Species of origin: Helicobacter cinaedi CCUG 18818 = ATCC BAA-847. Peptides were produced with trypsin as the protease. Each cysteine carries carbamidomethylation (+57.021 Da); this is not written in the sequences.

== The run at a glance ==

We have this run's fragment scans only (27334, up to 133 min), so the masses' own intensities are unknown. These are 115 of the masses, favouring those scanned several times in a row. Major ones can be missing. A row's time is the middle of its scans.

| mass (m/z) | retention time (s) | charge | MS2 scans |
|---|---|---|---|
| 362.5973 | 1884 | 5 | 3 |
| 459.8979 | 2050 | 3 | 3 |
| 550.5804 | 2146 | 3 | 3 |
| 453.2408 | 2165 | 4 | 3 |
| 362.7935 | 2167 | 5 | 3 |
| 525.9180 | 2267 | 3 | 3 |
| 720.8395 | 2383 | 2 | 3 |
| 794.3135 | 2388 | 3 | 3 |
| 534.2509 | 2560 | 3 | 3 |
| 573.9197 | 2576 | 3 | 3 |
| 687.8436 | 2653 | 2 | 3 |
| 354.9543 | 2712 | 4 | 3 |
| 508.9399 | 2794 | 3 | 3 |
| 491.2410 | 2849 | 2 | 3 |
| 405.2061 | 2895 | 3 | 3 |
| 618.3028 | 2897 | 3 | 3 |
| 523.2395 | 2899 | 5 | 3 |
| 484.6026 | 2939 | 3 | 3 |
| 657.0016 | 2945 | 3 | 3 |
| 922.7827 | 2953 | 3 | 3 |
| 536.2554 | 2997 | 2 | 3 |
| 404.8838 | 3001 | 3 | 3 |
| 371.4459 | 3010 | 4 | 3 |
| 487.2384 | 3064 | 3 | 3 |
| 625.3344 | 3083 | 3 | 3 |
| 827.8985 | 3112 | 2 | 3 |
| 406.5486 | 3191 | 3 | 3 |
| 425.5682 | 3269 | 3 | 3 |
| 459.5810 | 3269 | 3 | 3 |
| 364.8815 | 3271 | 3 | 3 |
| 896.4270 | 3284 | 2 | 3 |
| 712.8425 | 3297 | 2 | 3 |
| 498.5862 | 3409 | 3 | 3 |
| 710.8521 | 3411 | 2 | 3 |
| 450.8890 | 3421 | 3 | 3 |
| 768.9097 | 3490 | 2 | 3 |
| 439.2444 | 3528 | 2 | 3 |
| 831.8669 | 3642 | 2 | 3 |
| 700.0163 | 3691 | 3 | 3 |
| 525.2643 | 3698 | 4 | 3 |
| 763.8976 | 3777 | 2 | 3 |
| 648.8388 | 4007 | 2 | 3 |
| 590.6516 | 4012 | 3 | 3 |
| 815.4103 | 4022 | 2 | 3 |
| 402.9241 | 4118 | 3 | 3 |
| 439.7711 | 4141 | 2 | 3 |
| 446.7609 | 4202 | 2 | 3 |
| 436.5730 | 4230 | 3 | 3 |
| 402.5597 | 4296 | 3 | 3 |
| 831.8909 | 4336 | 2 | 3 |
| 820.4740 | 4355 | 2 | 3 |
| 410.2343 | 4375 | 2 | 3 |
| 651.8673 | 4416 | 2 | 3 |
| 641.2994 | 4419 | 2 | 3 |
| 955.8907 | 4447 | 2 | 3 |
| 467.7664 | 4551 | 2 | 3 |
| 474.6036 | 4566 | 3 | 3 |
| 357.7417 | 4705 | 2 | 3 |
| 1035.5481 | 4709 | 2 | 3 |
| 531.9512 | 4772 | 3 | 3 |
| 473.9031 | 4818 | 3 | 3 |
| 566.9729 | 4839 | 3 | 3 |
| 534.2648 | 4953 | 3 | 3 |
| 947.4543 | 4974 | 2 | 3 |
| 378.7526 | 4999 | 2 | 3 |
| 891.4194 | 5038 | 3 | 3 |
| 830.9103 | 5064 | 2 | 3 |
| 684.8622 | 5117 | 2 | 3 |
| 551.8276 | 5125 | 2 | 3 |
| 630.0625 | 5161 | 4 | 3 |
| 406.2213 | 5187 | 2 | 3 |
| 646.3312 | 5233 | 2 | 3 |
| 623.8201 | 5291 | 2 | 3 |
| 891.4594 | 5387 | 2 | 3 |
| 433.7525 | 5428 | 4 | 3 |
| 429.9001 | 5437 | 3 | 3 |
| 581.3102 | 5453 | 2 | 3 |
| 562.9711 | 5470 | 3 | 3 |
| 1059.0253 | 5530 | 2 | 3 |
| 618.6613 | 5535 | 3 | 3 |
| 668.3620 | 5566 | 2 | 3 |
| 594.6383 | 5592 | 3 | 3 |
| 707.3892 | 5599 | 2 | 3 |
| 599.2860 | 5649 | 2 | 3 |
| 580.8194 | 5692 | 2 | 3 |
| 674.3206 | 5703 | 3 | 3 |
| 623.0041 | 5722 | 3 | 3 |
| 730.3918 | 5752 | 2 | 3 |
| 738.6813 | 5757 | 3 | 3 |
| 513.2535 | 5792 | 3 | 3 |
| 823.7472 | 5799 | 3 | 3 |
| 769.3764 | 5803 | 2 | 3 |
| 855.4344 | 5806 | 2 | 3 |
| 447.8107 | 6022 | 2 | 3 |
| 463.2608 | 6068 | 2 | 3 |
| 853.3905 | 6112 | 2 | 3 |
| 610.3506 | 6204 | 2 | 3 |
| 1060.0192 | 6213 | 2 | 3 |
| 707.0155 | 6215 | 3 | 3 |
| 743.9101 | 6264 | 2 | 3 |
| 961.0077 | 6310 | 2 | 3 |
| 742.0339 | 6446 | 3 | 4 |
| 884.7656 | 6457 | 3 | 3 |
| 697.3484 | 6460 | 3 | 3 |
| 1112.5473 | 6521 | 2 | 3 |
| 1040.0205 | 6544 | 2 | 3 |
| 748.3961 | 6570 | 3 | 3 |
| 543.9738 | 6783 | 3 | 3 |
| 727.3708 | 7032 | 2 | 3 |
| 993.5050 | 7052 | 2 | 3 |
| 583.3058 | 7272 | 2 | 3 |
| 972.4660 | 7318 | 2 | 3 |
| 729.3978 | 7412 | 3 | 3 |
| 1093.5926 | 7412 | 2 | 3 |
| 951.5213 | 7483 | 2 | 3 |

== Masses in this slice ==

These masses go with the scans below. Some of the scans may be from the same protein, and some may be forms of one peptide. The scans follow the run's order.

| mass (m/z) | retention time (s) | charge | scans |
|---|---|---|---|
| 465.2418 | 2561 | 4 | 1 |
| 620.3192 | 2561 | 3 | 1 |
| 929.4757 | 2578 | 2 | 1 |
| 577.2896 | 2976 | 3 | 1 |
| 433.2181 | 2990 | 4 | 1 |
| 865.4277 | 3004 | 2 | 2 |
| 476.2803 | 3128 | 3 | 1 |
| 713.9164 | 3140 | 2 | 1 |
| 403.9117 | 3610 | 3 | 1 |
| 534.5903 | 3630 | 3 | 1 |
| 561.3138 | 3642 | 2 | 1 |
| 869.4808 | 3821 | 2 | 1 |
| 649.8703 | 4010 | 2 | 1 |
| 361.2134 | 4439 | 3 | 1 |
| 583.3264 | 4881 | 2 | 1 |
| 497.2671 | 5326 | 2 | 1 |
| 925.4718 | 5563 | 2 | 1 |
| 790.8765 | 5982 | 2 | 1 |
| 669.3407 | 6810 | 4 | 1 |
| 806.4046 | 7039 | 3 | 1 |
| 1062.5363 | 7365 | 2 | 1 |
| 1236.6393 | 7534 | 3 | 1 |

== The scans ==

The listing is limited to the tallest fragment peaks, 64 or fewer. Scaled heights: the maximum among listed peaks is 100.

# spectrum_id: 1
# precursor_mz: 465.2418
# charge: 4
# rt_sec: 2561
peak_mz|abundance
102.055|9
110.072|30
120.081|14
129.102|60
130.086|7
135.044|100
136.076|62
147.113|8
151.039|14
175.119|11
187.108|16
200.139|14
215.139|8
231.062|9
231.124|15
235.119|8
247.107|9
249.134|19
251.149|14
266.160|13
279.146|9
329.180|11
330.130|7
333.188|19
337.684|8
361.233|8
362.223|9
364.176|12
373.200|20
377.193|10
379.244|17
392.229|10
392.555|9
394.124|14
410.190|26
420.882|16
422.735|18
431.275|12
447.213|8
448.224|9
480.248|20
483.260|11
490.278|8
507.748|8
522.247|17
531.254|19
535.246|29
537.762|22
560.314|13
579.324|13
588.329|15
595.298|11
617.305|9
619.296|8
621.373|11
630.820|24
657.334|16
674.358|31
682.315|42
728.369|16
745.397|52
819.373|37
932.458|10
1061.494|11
What each peak is:
136.08  Y immonium
129.10  y1-H2O
745.40  y6
674.36  y5
110.07  H immonium
537.76  y9^2
480.25  y8^2
373.20  y6^2
249.13  y6^3
422.74  y7^2
379.24  b3
657.33  y5-NH3
728.37  y6-NH3
394.12  int YDD
560.31  y4
266.16  b2
431.28  y3
621.37  b5
362.22  b3-NH3
102.06  E immonium
619.30  y10^2
337.68  y5^2
361.23  b3-H2O
147.11  y1
507.75  b8^2
330.13  int DDV
130.09  y1-NH3
Possible peptides:
1. KHLLEYDDVANEQRK: firm
Protein: Protein translocase subunit SecA (secA, A0AAI8MM41)

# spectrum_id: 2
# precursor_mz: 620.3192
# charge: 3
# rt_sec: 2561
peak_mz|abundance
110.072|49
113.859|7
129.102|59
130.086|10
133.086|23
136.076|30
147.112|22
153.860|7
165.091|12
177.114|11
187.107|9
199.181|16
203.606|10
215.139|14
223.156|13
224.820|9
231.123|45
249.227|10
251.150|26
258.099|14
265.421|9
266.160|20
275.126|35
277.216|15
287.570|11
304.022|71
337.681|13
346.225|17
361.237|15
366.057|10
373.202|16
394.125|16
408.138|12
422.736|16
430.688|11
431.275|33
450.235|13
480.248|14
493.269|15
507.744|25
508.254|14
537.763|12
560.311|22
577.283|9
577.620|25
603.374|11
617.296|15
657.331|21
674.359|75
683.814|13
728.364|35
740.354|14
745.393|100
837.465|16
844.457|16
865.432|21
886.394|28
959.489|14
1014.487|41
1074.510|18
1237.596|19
What each peak is:
745.39  y6
674.36  y5
129.10  y1-H2O
110.07  H immonium
1014.49  b8
728.36  y6-NH3
431.28  y3
136.08  Y immonium
251.15  int HL
507.74  b8^2
147.11  y1
560.31  y4
657.33  y5-NH3
865.43  y14^2
266.16  b2
1237.60  y10
1074.51  y9
394.13  int YDD
422.74  y7^2
373.20  y6^2
844.46  y7
361.24  b3-H2O
959.49  y8
740.35  y12^2
480.25  y8^2
337.68  y5^2
223.16  int HL-CO
450.24  b7^2
683.81  y11^2
408.14  int EYD
537.76  y9^2
130.09  y1-NH3
Possible peptides:
1. KHLLEYDDVANEQRK at M+1: firm
Protein: Protein translocase subunit SecA (secA, A0AAI8MM41)

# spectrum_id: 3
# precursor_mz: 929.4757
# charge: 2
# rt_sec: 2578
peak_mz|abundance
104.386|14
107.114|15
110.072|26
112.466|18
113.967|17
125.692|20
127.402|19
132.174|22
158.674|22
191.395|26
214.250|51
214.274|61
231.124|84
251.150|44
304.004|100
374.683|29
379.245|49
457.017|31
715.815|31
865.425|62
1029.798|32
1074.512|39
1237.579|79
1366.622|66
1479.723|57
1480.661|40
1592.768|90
What each peak is:
1592.77  y13
1237.58  y10
1366.62  y11
865.43  y14^2
1479.72  y12
379.25  b3
251.15  int HL
1074.51  y9
110.07  H immonium
Possible peptides:
1. KHLLEYDDVANEQRK: good
Protein: Protein translocase subunit SecA (secA, A0AAI8MM41)

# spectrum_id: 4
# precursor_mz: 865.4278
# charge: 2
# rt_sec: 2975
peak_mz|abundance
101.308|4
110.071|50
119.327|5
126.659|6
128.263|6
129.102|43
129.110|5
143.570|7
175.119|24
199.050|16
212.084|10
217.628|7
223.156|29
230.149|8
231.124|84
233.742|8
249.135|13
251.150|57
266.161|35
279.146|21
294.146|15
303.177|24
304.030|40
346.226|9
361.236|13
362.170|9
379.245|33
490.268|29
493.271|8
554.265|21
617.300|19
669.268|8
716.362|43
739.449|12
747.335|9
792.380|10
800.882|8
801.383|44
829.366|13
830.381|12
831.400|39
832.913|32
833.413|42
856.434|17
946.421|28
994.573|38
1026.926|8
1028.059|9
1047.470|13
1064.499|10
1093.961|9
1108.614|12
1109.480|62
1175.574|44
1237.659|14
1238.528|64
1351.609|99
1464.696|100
Against scan 3, this peptide measures about 128.10 Da lighter. Shared peaks include that scan's b3. Moved by the same mass: that scan's y9 to 946.42 (y8 here), y10 to 1109.48 (y9 here), y11 to 1238.53 (y10 here), y12 to 1351.61 (y11 here), y13 to 1464.70 (y12 here).
What each peak is:
1464.70  y12
1351.61  y11
1238.53  y10
1109.48  y9
251.15  int HL
110.07  H immonium
801.38  y13^2
716.36  y6
831.40  y7
266.16  b2
379.25  b3
223.16  int HL-CO
946.42  y8
175.12  y1
303.18  y2
617.30  y5
361.24  b3-H2O
249.14  b2-NH3
792.38  y13-H2O^2
Possible peptides:
1. KHLLEYDDVANEQR: firm
Protein: Protein translocase subunit SecA (secA, A0AAI8MM41)

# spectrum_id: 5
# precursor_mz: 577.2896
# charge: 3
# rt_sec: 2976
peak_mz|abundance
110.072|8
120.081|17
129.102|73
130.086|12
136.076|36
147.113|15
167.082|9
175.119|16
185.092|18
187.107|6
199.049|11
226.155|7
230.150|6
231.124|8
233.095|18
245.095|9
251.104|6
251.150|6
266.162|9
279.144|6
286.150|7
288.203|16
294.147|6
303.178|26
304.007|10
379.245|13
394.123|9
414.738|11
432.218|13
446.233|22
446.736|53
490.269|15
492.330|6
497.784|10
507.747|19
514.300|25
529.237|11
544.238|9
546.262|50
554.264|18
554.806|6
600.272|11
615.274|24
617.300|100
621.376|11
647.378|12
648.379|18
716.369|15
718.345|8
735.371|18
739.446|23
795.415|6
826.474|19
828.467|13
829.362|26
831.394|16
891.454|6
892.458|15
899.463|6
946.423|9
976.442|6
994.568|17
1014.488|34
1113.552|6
The same neutral mass as scan 4, in a different charge state and at about the same time. Shared peaks include scan 4's b2, b3, y1, y2, y5, y6, y7 and y8.
What each peak is:
617.30  y5
546.26  y4
136.08  Y immonium
1014.49  b8
303.18  y2
507.75  b8^2
831.39  y7
175.12  y1
716.37  y6
432.22  y3
379.25  b3
600.27  y5-NH3
621.38  b5
529.24  y4-NH3
946.42  y8
266.16  b2
394.12  int YDD
110.07  H immonium
286.15  y2-NH3
492.33  b4
1113.55  b9
899.46  b7
Possible peptides:
1. KHLLEYDDVANEQR: firm
Protein: Protein translocase subunit SecA (secA, A0AAI8MM41)

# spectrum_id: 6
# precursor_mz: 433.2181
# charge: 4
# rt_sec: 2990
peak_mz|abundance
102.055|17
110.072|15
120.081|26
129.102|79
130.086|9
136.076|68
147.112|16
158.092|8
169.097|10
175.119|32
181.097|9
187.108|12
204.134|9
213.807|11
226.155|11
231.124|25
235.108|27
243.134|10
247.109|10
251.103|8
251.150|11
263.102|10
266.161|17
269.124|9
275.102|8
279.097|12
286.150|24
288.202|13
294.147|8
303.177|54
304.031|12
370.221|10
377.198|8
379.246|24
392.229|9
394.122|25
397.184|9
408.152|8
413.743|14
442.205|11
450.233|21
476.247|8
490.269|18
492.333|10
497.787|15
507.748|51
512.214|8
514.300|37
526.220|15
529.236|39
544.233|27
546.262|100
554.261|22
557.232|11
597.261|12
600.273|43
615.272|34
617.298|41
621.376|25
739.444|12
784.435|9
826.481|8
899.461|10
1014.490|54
Same neutral mass as scan 4, at another charge and at about the same time. The peaks in common include that scan's b2, b3, y1, y2 and y5.
What each peak is:
546.26  y4
136.08  Y immonium
1014.49  b8
303.18  y2
507.75  b8^2
600.27  y5-NH3
617.30  y5
529.24  y4-NH3
175.12  y1
621.38  b5
394.12  int YDD
379.25  b3
286.15  y2-NH3
450.23  b7^2
266.16  b2
102.06  E immonium
110.07  H immonium
279.10  int YD
251.15  int HL
492.33  b4
899.46  b7
243.13  int LE
784.44  b6
251.10  int YD-CO
158.09  y1-NH3
Possible peptides:
1. KHLLEYDDVANEQR: firm
Protein: Protein translocase subunit SecA (secA, A0AAI8MM41)

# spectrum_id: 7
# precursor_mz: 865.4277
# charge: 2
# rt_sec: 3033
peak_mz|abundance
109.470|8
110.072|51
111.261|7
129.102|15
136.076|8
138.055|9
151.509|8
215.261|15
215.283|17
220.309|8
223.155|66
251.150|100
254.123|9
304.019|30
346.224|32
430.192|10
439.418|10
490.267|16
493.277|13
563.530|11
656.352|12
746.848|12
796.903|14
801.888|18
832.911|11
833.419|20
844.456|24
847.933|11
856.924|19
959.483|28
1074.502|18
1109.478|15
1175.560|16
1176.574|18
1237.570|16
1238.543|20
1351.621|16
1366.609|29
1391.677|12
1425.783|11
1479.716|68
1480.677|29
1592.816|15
Against scan 3, the neutral mass is about 128.10 Da lighter. The peaks in common include scan 3's y9, y10, y11 and y12. Shifted by that mass: scan 3's b3 to 251.15 (b2 here).
What each peak is:
251.15  b2
1479.72  y12
223.16  a2
110.07  H immonium
346.22  b3-H2O
1366.61  y11
959.48  y8
844.46  y7
856.92  precursor-NH3^2
1074.50  y9
1237.57  y10
1592.82  y13
129.10  y1-H2O
796.90  y13^2
493.28  b4
656.35  b5
136.08  Y immonium
Possible peptides:
1. HLLEYDDVANEQRK: firm
Protein: Protein translocase subunit SecA (secA, A0AAI8MM41)

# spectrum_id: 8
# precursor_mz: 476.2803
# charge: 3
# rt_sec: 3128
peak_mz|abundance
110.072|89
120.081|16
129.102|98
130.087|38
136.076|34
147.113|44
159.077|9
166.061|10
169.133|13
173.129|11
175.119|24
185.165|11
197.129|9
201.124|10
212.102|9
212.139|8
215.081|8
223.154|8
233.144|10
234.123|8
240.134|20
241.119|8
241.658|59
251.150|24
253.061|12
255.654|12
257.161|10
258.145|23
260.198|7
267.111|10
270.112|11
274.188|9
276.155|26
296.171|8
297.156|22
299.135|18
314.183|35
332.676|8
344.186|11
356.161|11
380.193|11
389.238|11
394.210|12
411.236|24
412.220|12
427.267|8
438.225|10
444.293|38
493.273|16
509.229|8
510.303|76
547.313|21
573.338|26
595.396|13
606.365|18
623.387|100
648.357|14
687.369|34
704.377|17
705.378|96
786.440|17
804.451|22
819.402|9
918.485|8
What each peak is:
623.39  b6
129.10  y1-H2O
705.38  y7
510.30  b5
147.11  y1
130.09  y1-NH3
314.18  b3
687.37  y7-H2O
276.16  y2
411.24  b4
258.15  y2-H2O
297.16  b3-NH3
804.45  y8
547.31  y5
606.37  b6-NH3
786.44  y8-H2O
493.27  b5-NH3
648.36  y6
169.13  int PV-CO
595.40  a6
255.65  b5^2
394.21  b4-NH3
344.19  y7-H2O^2
389.24  y3
173.13  int SI-CO
201.12  int SI
159.08  int GT
197.13  int PV
296.17  b3-H2O
Possible peptides:
1. KGQPVLVGTASIEK: firm
Protein: Protein translocase subunit SecA (secA, A0AAI8MM41)
Probable second peptide in the scan: LHEKVDMEGIVR (3+, m/z 475.92): y1 175.12, b2 251.15, y2 274.19, b3 380.19, y4 444.29, y5 573.34, y6 704.38, y7 819.40

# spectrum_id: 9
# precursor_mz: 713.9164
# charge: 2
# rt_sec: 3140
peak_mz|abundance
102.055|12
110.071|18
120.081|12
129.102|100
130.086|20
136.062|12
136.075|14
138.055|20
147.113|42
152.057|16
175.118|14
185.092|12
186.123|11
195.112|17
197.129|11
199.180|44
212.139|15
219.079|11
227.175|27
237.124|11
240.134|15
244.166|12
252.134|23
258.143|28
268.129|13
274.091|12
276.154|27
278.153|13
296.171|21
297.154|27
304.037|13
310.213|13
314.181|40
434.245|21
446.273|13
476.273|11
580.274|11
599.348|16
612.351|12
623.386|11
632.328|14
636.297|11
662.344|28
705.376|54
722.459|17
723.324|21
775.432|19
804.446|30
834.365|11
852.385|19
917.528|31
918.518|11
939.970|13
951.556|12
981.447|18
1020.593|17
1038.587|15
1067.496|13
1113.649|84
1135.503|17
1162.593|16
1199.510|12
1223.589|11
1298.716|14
Same neutral mass as scan 8, at another charge and at about the same time. The peaks in common include scan 8's b3, b6, y1, y2, y7 and y8.
What each peak is:
129.10  y1-H2O
1113.65  y11
705.38  y7
147.11  y1
314.18  b3
917.53  y9
804.45  y8
258.14  y2-H2O
276.15  y2
297.15  b3-NH3
296.17  b3-H2O
130.09  y1-NH3
722.46  b7
1020.59  b11-H2O
1038.59  b11
1298.72  y13
310.21  int PVL
951.56  b10
612.35  y12-H2O^2
102.06  E immonium
186.12  b2
476.27  y4
623.39  b6
197.13  int PV
Possible peptides:
1. KGQPVLVGTASIEK: firm
Protein: Protein translocase subunit SecA (secA, A0AAI8MM41)

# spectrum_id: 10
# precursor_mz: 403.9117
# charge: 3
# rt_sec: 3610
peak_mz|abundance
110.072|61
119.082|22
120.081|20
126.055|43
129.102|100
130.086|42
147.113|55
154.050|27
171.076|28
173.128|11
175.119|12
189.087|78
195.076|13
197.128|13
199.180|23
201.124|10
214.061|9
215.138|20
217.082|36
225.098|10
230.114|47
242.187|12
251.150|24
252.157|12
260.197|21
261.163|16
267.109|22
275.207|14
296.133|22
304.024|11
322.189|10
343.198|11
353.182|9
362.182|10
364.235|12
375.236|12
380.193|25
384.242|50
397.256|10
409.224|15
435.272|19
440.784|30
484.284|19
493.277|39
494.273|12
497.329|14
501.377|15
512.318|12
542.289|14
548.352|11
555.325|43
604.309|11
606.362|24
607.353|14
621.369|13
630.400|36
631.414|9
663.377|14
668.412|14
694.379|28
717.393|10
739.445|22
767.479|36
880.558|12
What each peak is:
129.10  y1-H2O
189.09  a2
110.07  H immonium
147.11  y1
384.24  y6^2
130.09  y1-NH3
493.28  int EILH
217.08  b2
767.48  y6
440.78  y7^2
380.19  int LHE
501.38  y4
497.33  y8^2
275.21  y2
880.56  y7
364.24  int ILH
375.24  y6-H2O^2
362.18  int LHE-H2O
Possible peptides:
1. SEILHELLKK: firm
Protein: Protein translocase subunit SecA (secA, A0AAI8MM41)
Probable second peptide in the scan: TQIQALASHLK (3+, m/z 403.90): b2 230.11, y2 260.20, b3 343.20, y3 397.26, y5 555.33, y6 668.41, y7 739.45

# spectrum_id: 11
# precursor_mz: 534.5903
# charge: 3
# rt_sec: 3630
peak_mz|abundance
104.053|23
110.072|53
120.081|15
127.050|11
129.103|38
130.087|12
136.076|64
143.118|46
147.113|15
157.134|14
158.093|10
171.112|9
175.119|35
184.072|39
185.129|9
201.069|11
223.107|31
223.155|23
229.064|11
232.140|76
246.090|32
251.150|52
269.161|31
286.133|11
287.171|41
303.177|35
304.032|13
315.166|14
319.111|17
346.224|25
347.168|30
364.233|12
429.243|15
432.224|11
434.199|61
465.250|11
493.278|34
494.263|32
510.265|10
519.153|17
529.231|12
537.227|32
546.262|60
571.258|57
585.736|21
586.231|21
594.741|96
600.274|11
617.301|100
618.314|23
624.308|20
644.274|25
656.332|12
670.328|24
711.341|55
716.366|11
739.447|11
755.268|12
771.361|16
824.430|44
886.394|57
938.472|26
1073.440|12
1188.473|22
Against scan 7, the neutral mass is about 128.09 Da lighter. The peaks in common include that scan's b2 and b4. Moved by the same mass: that scan's y7 to 716.37 (y6 here).
What each peak is:
617.30  y5
136.08  Y immonium
546.26  y4
886.39  b7
110.07  H immonium
251.15  b2
303.18  y2
175.12  y1
493.28  b4
346.22  b3-H2O
223.16  a2
771.36  b6
656.33  b5
364.23  b3
529.23  y4-NH3
432.22  y3
600.27  y5-NH3
716.37  y6
158.09  y1-NH3
Possible peptides:
1. HLLEYDDVANEQR: firm
Protein: Protein translocase subunit SecA (secA, A0AAI8MM41)

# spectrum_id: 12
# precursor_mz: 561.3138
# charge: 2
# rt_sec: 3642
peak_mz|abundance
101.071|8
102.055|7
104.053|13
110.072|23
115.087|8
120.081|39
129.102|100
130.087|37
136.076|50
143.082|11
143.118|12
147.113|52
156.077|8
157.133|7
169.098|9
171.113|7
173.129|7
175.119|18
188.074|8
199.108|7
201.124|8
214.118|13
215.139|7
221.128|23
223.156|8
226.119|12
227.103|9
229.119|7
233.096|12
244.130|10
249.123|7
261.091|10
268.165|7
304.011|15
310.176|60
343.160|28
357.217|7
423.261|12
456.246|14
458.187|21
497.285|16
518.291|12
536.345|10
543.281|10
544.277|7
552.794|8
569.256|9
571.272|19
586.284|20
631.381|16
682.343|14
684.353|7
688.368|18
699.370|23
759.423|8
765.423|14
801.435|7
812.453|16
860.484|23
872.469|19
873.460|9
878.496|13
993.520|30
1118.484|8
What each peak is:
129.10  y1-H2O
310.18  y2
147.11  y1
136.08  Y immonium
130.09  y1-NH3
993.52  y8
343.16  int DLN
699.37  b6
860.48  y7-H2O
458.19  int DLND
586.28  b5
812.45  b7
682.34  b6-NH3
456.25  int LNDL
765.42  y6
878.50  y7
423.26  y3
226.12  b2-H2O
244.13  b2
536.35  y4
569.26  b5-NH3
227.10  b2-NH3
201.12  int DL-CO
229.12  int DL
357.22  b3
Possible peptides:
1. KDLNDLIYK: firm
Protein: Protein translocase subunit SecA (secA, A0AAI8MM41)

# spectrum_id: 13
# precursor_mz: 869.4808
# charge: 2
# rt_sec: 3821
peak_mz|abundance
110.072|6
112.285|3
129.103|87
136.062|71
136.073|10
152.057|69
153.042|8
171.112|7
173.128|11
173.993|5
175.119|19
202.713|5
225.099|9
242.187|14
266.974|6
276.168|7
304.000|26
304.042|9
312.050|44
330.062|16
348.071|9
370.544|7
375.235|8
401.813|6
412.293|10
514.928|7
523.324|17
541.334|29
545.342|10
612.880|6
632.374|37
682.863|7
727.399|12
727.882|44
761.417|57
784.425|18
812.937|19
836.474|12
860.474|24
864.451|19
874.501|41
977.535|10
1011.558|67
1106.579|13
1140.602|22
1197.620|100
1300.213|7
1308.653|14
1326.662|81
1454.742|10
What each peak is:
1197.62  y11
1326.66  y12
1011.56  y9
761.42  y7
727.88  y13^2
874.50  y8
632.37  y6
541.33  b5
860.47  precursor-H2O^2
1140.60  y10
175.12  y1
812.94  y15^2
864.45  b8
784.43  y14^2
523.32  b5-H2O
1308.65  y12-H2O
242.19  int LK
1106.58  b10
727.40  b7
1454.74  y13
412.29  b4
977.54  b9
545.34  y5
375.24  y3
276.17  y2
171.11  b2
110.07  H immonium
Possible peptides:
1. LGLKEGEHIESGLVTR: firm
Protein: Protein translocase subunit SecA (secA, A0AAI8MM41)

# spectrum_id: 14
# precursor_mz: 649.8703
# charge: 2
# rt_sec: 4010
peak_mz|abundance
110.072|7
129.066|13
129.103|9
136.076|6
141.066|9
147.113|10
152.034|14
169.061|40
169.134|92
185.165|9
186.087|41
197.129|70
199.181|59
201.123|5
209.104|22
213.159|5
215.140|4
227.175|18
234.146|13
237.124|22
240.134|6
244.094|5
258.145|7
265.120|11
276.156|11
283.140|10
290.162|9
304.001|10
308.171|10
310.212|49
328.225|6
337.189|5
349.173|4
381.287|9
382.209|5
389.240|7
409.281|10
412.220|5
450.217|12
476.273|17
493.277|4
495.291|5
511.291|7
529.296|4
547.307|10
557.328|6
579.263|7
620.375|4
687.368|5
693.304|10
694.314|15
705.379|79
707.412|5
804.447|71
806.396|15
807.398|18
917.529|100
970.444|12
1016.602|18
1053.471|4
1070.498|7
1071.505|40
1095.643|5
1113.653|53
Relative to scan 9, the neutral mass is about 128.09 Da lighter. The peaks in common include scan 9's y1, y2, y4, y7, y8, y9 and y11. Moved by the same mass: that scan's b3 to 186.09 (b2 here), b6 to 495.29 (b5 here).
What each peak is:
917.53  y9
169.13  int PV-CO
705.38  y7
804.45  y8
197.13  int PV
1113.65  y11
310.21  int PVL
186.09  b2
169.06  b2-NH3
1016.60  y10
476.27  y4
276.16  y2
547.31  y5
409.28  int PVLV
283.14  b3
147.11  y1
185.17  int VL-CO
129.10  y1-H2O
258.15  y2-H2O
389.24  y3
557.33  y11^2
687.37  y7-H2O
201.12  int SI
495.29  b5
382.21  b4
1095.64  y11-H2O
213.16  int VL
529.30  y5-H2O
Possible peptides:
1. GQPVLVGTASIEK: firm
Protein: Protein translocase subunit SecA (secA, A0AAI8MM41)
Probable second peptide in the scan: LITYLNETDSK (2+, m/z 648.84): b2 227.18, y2 234.15, b3 328.23, y3 349.17, y4 450.22, y5 579.26, y6 693.30, y9 1070.50

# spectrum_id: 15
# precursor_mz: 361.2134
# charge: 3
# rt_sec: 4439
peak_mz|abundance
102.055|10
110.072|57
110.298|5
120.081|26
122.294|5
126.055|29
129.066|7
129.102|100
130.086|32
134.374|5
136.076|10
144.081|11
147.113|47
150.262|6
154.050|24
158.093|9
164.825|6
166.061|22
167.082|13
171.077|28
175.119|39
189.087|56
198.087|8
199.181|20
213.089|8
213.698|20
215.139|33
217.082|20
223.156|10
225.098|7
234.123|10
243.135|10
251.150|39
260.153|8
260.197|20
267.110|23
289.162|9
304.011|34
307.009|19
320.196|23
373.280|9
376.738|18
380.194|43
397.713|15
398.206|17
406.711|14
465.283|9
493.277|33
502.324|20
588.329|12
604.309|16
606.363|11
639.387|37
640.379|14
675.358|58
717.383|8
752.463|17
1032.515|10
Relative to scan 10, the neutral mass is about 128.09 Da lighter. Recurring here: scan 10's b2 and y1. Shifted by that mass, divided by the ion's charge: scan 10's y4 to 373.28 (y3 here), y6 to 639.39 (y5 here), y6^2 to 320.20 (y5^2 here), y7 to 752.46 (y6 here), y7^2 to 376.74 (y6^2 here).
What each peak is:
129.10  y1-H2O
110.07  H immonium
189.09  a2
147.11  y1
380.19  int LHE
639.39  y5
493.28  int EILH
130.09  y1-NH3
320.20  y5^2
260.20  y2
217.08  b2
502.32  y4
376.74  y6^2
752.46  y6
102.06  E immonium
373.28  y3
Possible peptides:
1. SEILHELLK: firm
Protein: Protein translocase subunit SecA (secA, A0AAI8MM41)

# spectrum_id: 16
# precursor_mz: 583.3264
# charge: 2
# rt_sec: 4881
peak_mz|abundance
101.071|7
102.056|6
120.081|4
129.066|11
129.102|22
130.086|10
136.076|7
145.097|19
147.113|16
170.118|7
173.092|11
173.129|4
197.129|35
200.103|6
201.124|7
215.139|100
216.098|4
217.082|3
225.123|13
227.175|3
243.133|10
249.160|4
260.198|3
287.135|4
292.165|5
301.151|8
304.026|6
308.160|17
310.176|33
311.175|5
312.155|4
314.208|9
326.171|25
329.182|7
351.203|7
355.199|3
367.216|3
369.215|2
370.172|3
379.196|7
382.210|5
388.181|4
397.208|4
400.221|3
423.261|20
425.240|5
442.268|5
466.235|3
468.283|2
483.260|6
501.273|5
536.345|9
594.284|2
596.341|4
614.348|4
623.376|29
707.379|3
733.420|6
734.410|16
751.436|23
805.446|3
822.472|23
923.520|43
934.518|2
What each peak is:
215.14  a2
923.52  y8
310.18  y2
623.38  y5
326.17  b3-H2O
822.47  y7
751.44  y6
129.10  y1-H2O
423.26  y3
145.10  int TA-CO
147.11  y1
734.41  y6-NH3
225.12  b2-H2O
173.09  int TA
130.09  y1-NH3
243.13  b2
314.21  int SLL
536.35  y4
301.15  int TAQ
136.08  Y immonium
101.07  Q immonium
329.18  int QSL
201.12  int SL
102.06  a1
733.42  y6-H2O
200.10  int AQ
442.27  int QSLL
292.17  y2-H2O
216.10  int QS
388.18  int TAQS
173.13  int SL-CO
397.21  b4-H2O
287.14  int AQS
367.22  y6-H2O^2
805.45  y7-NH3
400.22  int AQSL
227.18  int LL
Possible peptides:
1. EITAQSLLYK: firm
Protein: Protein translocase subunit SecA (secA, A0AAI8MM41)

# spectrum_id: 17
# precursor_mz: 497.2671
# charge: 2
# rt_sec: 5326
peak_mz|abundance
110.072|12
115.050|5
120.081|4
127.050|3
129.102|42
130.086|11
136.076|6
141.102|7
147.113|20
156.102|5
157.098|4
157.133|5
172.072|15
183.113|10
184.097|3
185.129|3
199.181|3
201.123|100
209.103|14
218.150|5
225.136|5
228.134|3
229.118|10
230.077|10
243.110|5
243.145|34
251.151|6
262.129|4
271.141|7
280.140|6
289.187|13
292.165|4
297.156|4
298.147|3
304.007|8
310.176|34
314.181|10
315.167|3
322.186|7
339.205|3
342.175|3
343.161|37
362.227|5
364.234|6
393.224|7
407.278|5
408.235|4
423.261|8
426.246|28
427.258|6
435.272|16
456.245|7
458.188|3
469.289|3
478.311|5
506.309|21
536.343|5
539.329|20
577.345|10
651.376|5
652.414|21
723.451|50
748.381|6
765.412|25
Relative to scan 12, this peptide measures about 128.09 Da lighter. The peaks in common include that scan's y1, y2, y3, y4 and y6. Shifted by that mass: scan 12's b3 to 229.12 (b2 here), b5 to 458.19 (b4 here).
What each peak is:
201.12  a2
129.10  y1-H2O
343.16  b3
310.18  y2
765.41  y6
147.11  y1
130.09  y1-NH3
229.12  b2
423.26  y3
456.25  int LNDL
136.08  Y immonium
748.38  y6-NH3
536.34  y4
651.38  y5
292.17  y2-H2O
315.17  a3
458.19  b4
Possible peptides:
1. DLNDLIYK: firm
Protein: Protein translocase subunit SecA (secA, A0AAI8MM41)

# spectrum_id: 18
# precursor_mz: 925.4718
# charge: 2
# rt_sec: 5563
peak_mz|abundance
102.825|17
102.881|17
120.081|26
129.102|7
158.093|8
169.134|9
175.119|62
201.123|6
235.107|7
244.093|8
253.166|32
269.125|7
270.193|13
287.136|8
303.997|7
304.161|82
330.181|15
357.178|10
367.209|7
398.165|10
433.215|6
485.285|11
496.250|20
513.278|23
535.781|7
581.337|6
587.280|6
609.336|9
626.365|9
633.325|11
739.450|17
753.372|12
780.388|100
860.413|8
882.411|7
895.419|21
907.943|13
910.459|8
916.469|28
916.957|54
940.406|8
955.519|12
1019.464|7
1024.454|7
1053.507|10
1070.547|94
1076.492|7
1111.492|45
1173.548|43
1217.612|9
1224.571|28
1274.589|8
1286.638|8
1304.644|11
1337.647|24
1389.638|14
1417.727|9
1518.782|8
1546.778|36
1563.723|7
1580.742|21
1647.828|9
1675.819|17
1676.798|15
What each peak is:
780.39  y6
1070.55  b9
304.16  y2
175.12  y1
916.96  precursor-NH3^2
1111.49  y9
1546.78  b13
253.17  b2-NH3
916.47  precursor-H2O^2
1224.57  y10
120.08  F immonium
1337.65  y11
513.28  b4
895.42  y7
1580.74  y13
496.25  b4-NH3
739.45  b6
1675.82  b14
270.19  b2
955.52  b8
633.33  y5
1304.64  b11
485.29  a4
1053.51  b9-NH3
357.18  int NEL
609.34  b5-NH3
1217.61  b10
626.37  b5
1417.73  b12
1647.83  a14
287.14  y2-NH3
860.41  y14-NH3^2
158.09  y1-NH3
244.09  int NE
1286.64  b11-H2O
1518.78  a13
1024.45  y8
1563.72  y13-NH3
235.11  int FS
535.78  b9^2
367.21  b3-NH3
Possible peptides:
1. LRNELLSEDFSLEER: firm
Protein: Protein translocase subunit SecA (secA, A0AAI8MM41)
Probable second peptide in the scan: ISFIDTPGHEAFTQMR (2+, m/z 925.45): b2 201.12, y6 753.37, y7 882.41, y9 1076.49, y10 1173.55, y11 1274.59

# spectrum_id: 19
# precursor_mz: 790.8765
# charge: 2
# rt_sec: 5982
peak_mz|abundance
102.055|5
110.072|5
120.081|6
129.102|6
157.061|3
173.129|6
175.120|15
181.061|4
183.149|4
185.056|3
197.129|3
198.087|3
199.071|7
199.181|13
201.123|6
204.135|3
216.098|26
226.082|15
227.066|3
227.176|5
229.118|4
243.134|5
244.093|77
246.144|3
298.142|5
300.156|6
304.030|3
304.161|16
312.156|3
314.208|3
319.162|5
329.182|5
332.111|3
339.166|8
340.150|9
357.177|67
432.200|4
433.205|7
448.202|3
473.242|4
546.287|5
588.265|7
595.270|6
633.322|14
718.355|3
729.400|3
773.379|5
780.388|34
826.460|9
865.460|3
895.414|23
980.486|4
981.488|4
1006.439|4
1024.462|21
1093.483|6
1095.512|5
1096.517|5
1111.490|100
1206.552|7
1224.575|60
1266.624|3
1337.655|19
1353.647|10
Relative to scan 18, the neutral mass is about 269.19 Da lighter. The peaks in common include scan 18's y2, y5, y6, y7, y8, y9, y10 and y11. Moved by the same mass: that scan's b4 to 244.09 (b2 here), b5 to 357.18 (b3 here).
What each peak is:
1111.49  y9
244.09  b2
357.18  b3
1224.58  y10
780.39  y6
216.10  a2
895.41  y7
1024.46  y8
1337.66  y11
304.16  y2
226.08  b2-H2O
175.12  y1
633.32  y5
199.18  int LL-CO
340.15  b3-NH3
339.17  b3-H2O
1206.55  y10-H2O
433.21  y3
201.12  int LS
1093.48  y9-H2O
173.13  int LS-CO
120.08  F immonium
102.06  E immonium
546.29  y4
227.18  int LL
329.18  a3
243.13  int EL
1006.44  y8-H2O
227.07  b2-NH3
332.11  int SED
314.21  int LLS
Possible peptides:
1. NELLSEDFSLEER: firm
Protein: Protein translocase subunit SecA (secA, A0AAI8MM41)

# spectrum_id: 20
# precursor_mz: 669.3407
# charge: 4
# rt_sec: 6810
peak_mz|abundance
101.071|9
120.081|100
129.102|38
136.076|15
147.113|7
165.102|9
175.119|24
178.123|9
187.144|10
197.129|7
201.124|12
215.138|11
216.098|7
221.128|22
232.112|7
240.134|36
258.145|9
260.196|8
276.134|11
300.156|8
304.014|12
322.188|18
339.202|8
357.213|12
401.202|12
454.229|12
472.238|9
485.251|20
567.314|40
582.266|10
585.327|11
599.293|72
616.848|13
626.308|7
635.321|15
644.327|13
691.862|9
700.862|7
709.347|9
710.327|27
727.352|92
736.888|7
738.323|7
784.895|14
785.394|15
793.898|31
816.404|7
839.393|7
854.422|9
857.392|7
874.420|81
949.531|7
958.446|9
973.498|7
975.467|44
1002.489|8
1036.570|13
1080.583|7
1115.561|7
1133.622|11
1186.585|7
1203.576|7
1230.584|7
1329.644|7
What each peak is:
120.08  F immonium
727.35  y5
874.42  y6
599.29  y4
975.47  y7
567.31  b5-H2O
240.13  b2-H2O
793.90  b14^2
710.33  y5-NH3
175.12  y1
485.25  y3
322.19  y2
136.08  Y immonium
635.32  b11-H2O^2
785.39  b14-H2O^2 13C
784.90  b14-H2O^2
644.33  b11^2
454.23  b4-H2O
401.20  int TLAD
357.21  b3
215.14  int TL
276.13  int FQ
585.33  b5
582.27  y4-NH3
187.14  int TL-CO
472.24  b4
958.45  y7-NH3
101.07  Q immonium
258.15  b2
691.86  b12-H2O^2
339.20  b3-H2O
300.16  int LAD
1186.59  b10
857.39  y6-NH3
700.86  b12^2
216.10  int SQ
197.13  int TL-H2O
1203.58  y9
Possible peptides:
1. EKVDIKEESQTLADITFQNYFR: firm
Protein: Protein translocase subunit SecA (secA, A0AAI8MM41)

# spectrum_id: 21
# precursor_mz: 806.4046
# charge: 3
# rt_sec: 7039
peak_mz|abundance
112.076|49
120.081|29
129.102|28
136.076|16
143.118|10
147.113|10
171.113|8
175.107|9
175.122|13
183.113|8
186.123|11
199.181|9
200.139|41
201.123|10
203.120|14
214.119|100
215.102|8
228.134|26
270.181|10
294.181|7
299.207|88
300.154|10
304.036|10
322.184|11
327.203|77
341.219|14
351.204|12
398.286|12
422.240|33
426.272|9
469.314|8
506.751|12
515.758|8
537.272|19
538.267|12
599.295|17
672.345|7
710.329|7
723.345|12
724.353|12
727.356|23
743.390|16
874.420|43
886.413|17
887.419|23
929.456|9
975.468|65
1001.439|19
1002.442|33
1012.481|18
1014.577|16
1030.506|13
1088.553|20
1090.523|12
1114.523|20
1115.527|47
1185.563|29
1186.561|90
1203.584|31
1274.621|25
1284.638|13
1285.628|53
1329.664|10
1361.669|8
Compared with scan 20, the neutral mass is about 257.14 Da lighter. Shared peaks include that scan's y1, y2, y4, y5, y6, y7 and y9. Shifted by that mass, divided by the ion's charge: that scan's b4 to 215.10 (b2 here), b10 to 929.46 (b8 here), b11^2 to 515.76 (b9^2 here).
What each peak is:
1186.56  y9-NH3
975.47  y7
874.42  y6
1203.58  y9
120.08  F immonium
1185.56  y9-H2O
1274.62  y10
727.36  y5
1088.55  y8
1012.48  b9-H2O
599.30  y4
136.08  Y immonium
1030.51  b9
175.12  y1
506.75  b9-H2O^2
322.18  y2
300.15  y4^2
1329.66  b12
929.46  b8
215.10  b2
515.76  b9^2
710.33  y5-NH3
Possible peptides:
1. VDIKEESQTLADITFQNYFR: firm
Protein: Protein translocase subunit SecA (secA, A0AAI8MM41)

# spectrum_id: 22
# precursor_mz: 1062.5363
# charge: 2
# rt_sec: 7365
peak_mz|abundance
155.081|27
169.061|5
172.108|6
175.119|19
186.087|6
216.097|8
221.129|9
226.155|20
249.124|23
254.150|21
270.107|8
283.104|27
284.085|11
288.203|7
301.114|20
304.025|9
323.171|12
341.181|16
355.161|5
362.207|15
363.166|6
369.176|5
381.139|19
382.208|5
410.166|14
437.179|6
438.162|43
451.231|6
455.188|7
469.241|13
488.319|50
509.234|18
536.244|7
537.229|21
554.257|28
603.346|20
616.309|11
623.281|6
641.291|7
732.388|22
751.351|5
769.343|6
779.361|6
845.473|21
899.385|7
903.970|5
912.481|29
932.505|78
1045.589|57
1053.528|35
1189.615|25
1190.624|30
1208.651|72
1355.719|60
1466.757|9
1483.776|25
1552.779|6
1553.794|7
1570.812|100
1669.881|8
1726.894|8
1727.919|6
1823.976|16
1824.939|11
What each peak is:
1570.81  y13
932.51  y8
1208.65  y10
1355.72  y11
1045.59  y9
488.32  y4
438.16  b5-NH3
1053.53  precursor-H2O^2
912.48  y16^2
554.26  b6
283.10  b3-H2O
155.08  int PG
1483.78  y12
732.39  y6
537.23  b6-NH3
254.15  int PGV
845.47  y7
603.35  y5
301.11  b3
381.14  b4-NH3
175.12  y1
341.18  int PGVS
469.24  int PGVSQ
284.09  b3-NH3
616.31  int PGVSQF
1466.76  y12-NH3
216.10  int SQ
1726.89  y15
270.11  int GDP
1669.88  y14
1553.79  y13-NH3
641.29  b7
455.19  b5
899.39  b9-NH3
536.24  b6-H2O
288.20  y2
437.18  b5-H2O
186.09  b2
769.34  b8
623.28  b7-H2O
363.17  int SQF
169.06  b2-NH3
903.97  y16-NH3^2
369.18  int DPGV
Possible peptides:
1. QGDPGVSQFYLSLEDSLLR: firm
Protein: Protein translocase subunit SecA (secA, A0AAI8MM41)

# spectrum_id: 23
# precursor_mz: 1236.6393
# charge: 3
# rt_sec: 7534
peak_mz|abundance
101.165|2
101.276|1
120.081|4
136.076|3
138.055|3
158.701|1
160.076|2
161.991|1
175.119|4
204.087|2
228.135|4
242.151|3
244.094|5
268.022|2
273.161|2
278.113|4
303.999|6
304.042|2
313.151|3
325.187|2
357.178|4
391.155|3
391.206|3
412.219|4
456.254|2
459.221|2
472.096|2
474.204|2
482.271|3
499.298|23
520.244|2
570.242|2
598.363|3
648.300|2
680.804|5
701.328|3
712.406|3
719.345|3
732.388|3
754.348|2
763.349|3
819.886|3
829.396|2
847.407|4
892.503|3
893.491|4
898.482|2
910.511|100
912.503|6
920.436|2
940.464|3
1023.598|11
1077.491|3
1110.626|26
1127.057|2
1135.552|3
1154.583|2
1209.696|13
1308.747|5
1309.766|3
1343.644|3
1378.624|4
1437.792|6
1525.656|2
What each peak is:
910.51  y8
1110.63  y10
499.30  y4
1209.70  y11
1023.60  y9
1437.79  y13
1308.75  y12
228.14  int NL
1378.62  b14
120.08  F immonium
357.18  int NLE
893.49  y8-NH3
175.12  y1
278.11  int YN
847.41  b9
412.22  int PTNV
701.33  b8-H2O
598.36  y5
482.27  y4-NH3
1077.49  b11
712.41  y6
242.15  int LQ
719.35  b8
892.50  y8-H2O
136.08  Y immonium
313.15  int PTN
648.30  b7
829.40  b9-H2O
520.24  int YNLE
1525.66  b15
325.19  int PVQ
Possible peptides:
1. LSGMTGTAQTEATEFLQIYNLEVVSIPTNVPVQR at M+1: good
Protein: Protein translocase subunit SecA (secA, A0AAI8MM41)

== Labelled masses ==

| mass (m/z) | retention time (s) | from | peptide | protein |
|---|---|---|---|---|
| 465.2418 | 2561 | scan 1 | KHLLEYDDVANEQRK | secA |
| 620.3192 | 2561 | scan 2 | KHLLEYDDVANEQRK at M+1 | secA |
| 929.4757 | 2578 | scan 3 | KHLLEYDDVANEQRK | secA |
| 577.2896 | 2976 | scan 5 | KHLLEYDDVANEQR | secA |
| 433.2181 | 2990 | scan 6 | KHLLEYDDVANEQR | secA |
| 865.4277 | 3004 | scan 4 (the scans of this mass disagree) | KHLLEYDDVANEQR | secA |
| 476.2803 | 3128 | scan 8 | KGQPVLVGTASIEK | secA |
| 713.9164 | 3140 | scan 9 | KGQPVLVGTASIEK | secA |
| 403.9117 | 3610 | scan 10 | SEILHELLKK | secA |
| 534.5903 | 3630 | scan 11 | HLLEYDDVANEQR | secA |
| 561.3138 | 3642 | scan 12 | KDLNDLIYK | secA |
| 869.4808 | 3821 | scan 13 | LGLKEGEHIESGLVTR | secA |
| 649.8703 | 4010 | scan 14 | GQPVLVGTASIEK | secA |
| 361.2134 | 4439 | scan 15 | SEILHELLK | secA |
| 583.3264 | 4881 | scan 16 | EITAQSLLYK | secA |
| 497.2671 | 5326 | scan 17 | DLNDLIYK | secA |
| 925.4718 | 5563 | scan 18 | LRNELLSEDFSLEER | secA |
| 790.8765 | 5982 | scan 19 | NELLSEDFSLEER | secA |
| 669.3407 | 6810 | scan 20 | EKVDIKEESQTLADITFQNYFR | secA |
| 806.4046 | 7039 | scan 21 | VDIKEESQTLADITFQNYFR | secA |
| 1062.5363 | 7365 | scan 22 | QGDPGVSQFYLSLEDSLLR | secA |
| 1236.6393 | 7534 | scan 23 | LSGMTGTAQTEATEFLQIYNLEVVSIPTNVPVQR at M+1 | secA |

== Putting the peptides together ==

- Scans 1, 2, 3, 4, 5, 6, 7, 8, 9, 10, 11, 12, 13, 14, 15, 16, 17, 18, 19, 20, 21, 22 and 23: 18 peptides of Protein translocase subunit SecA (secA, A0AAI8MM41). These scans cover residues 345-366, 371-413, 432-455, 533-551, 565-580, 598-612, 617-631 and 637-646 of its 851 residues.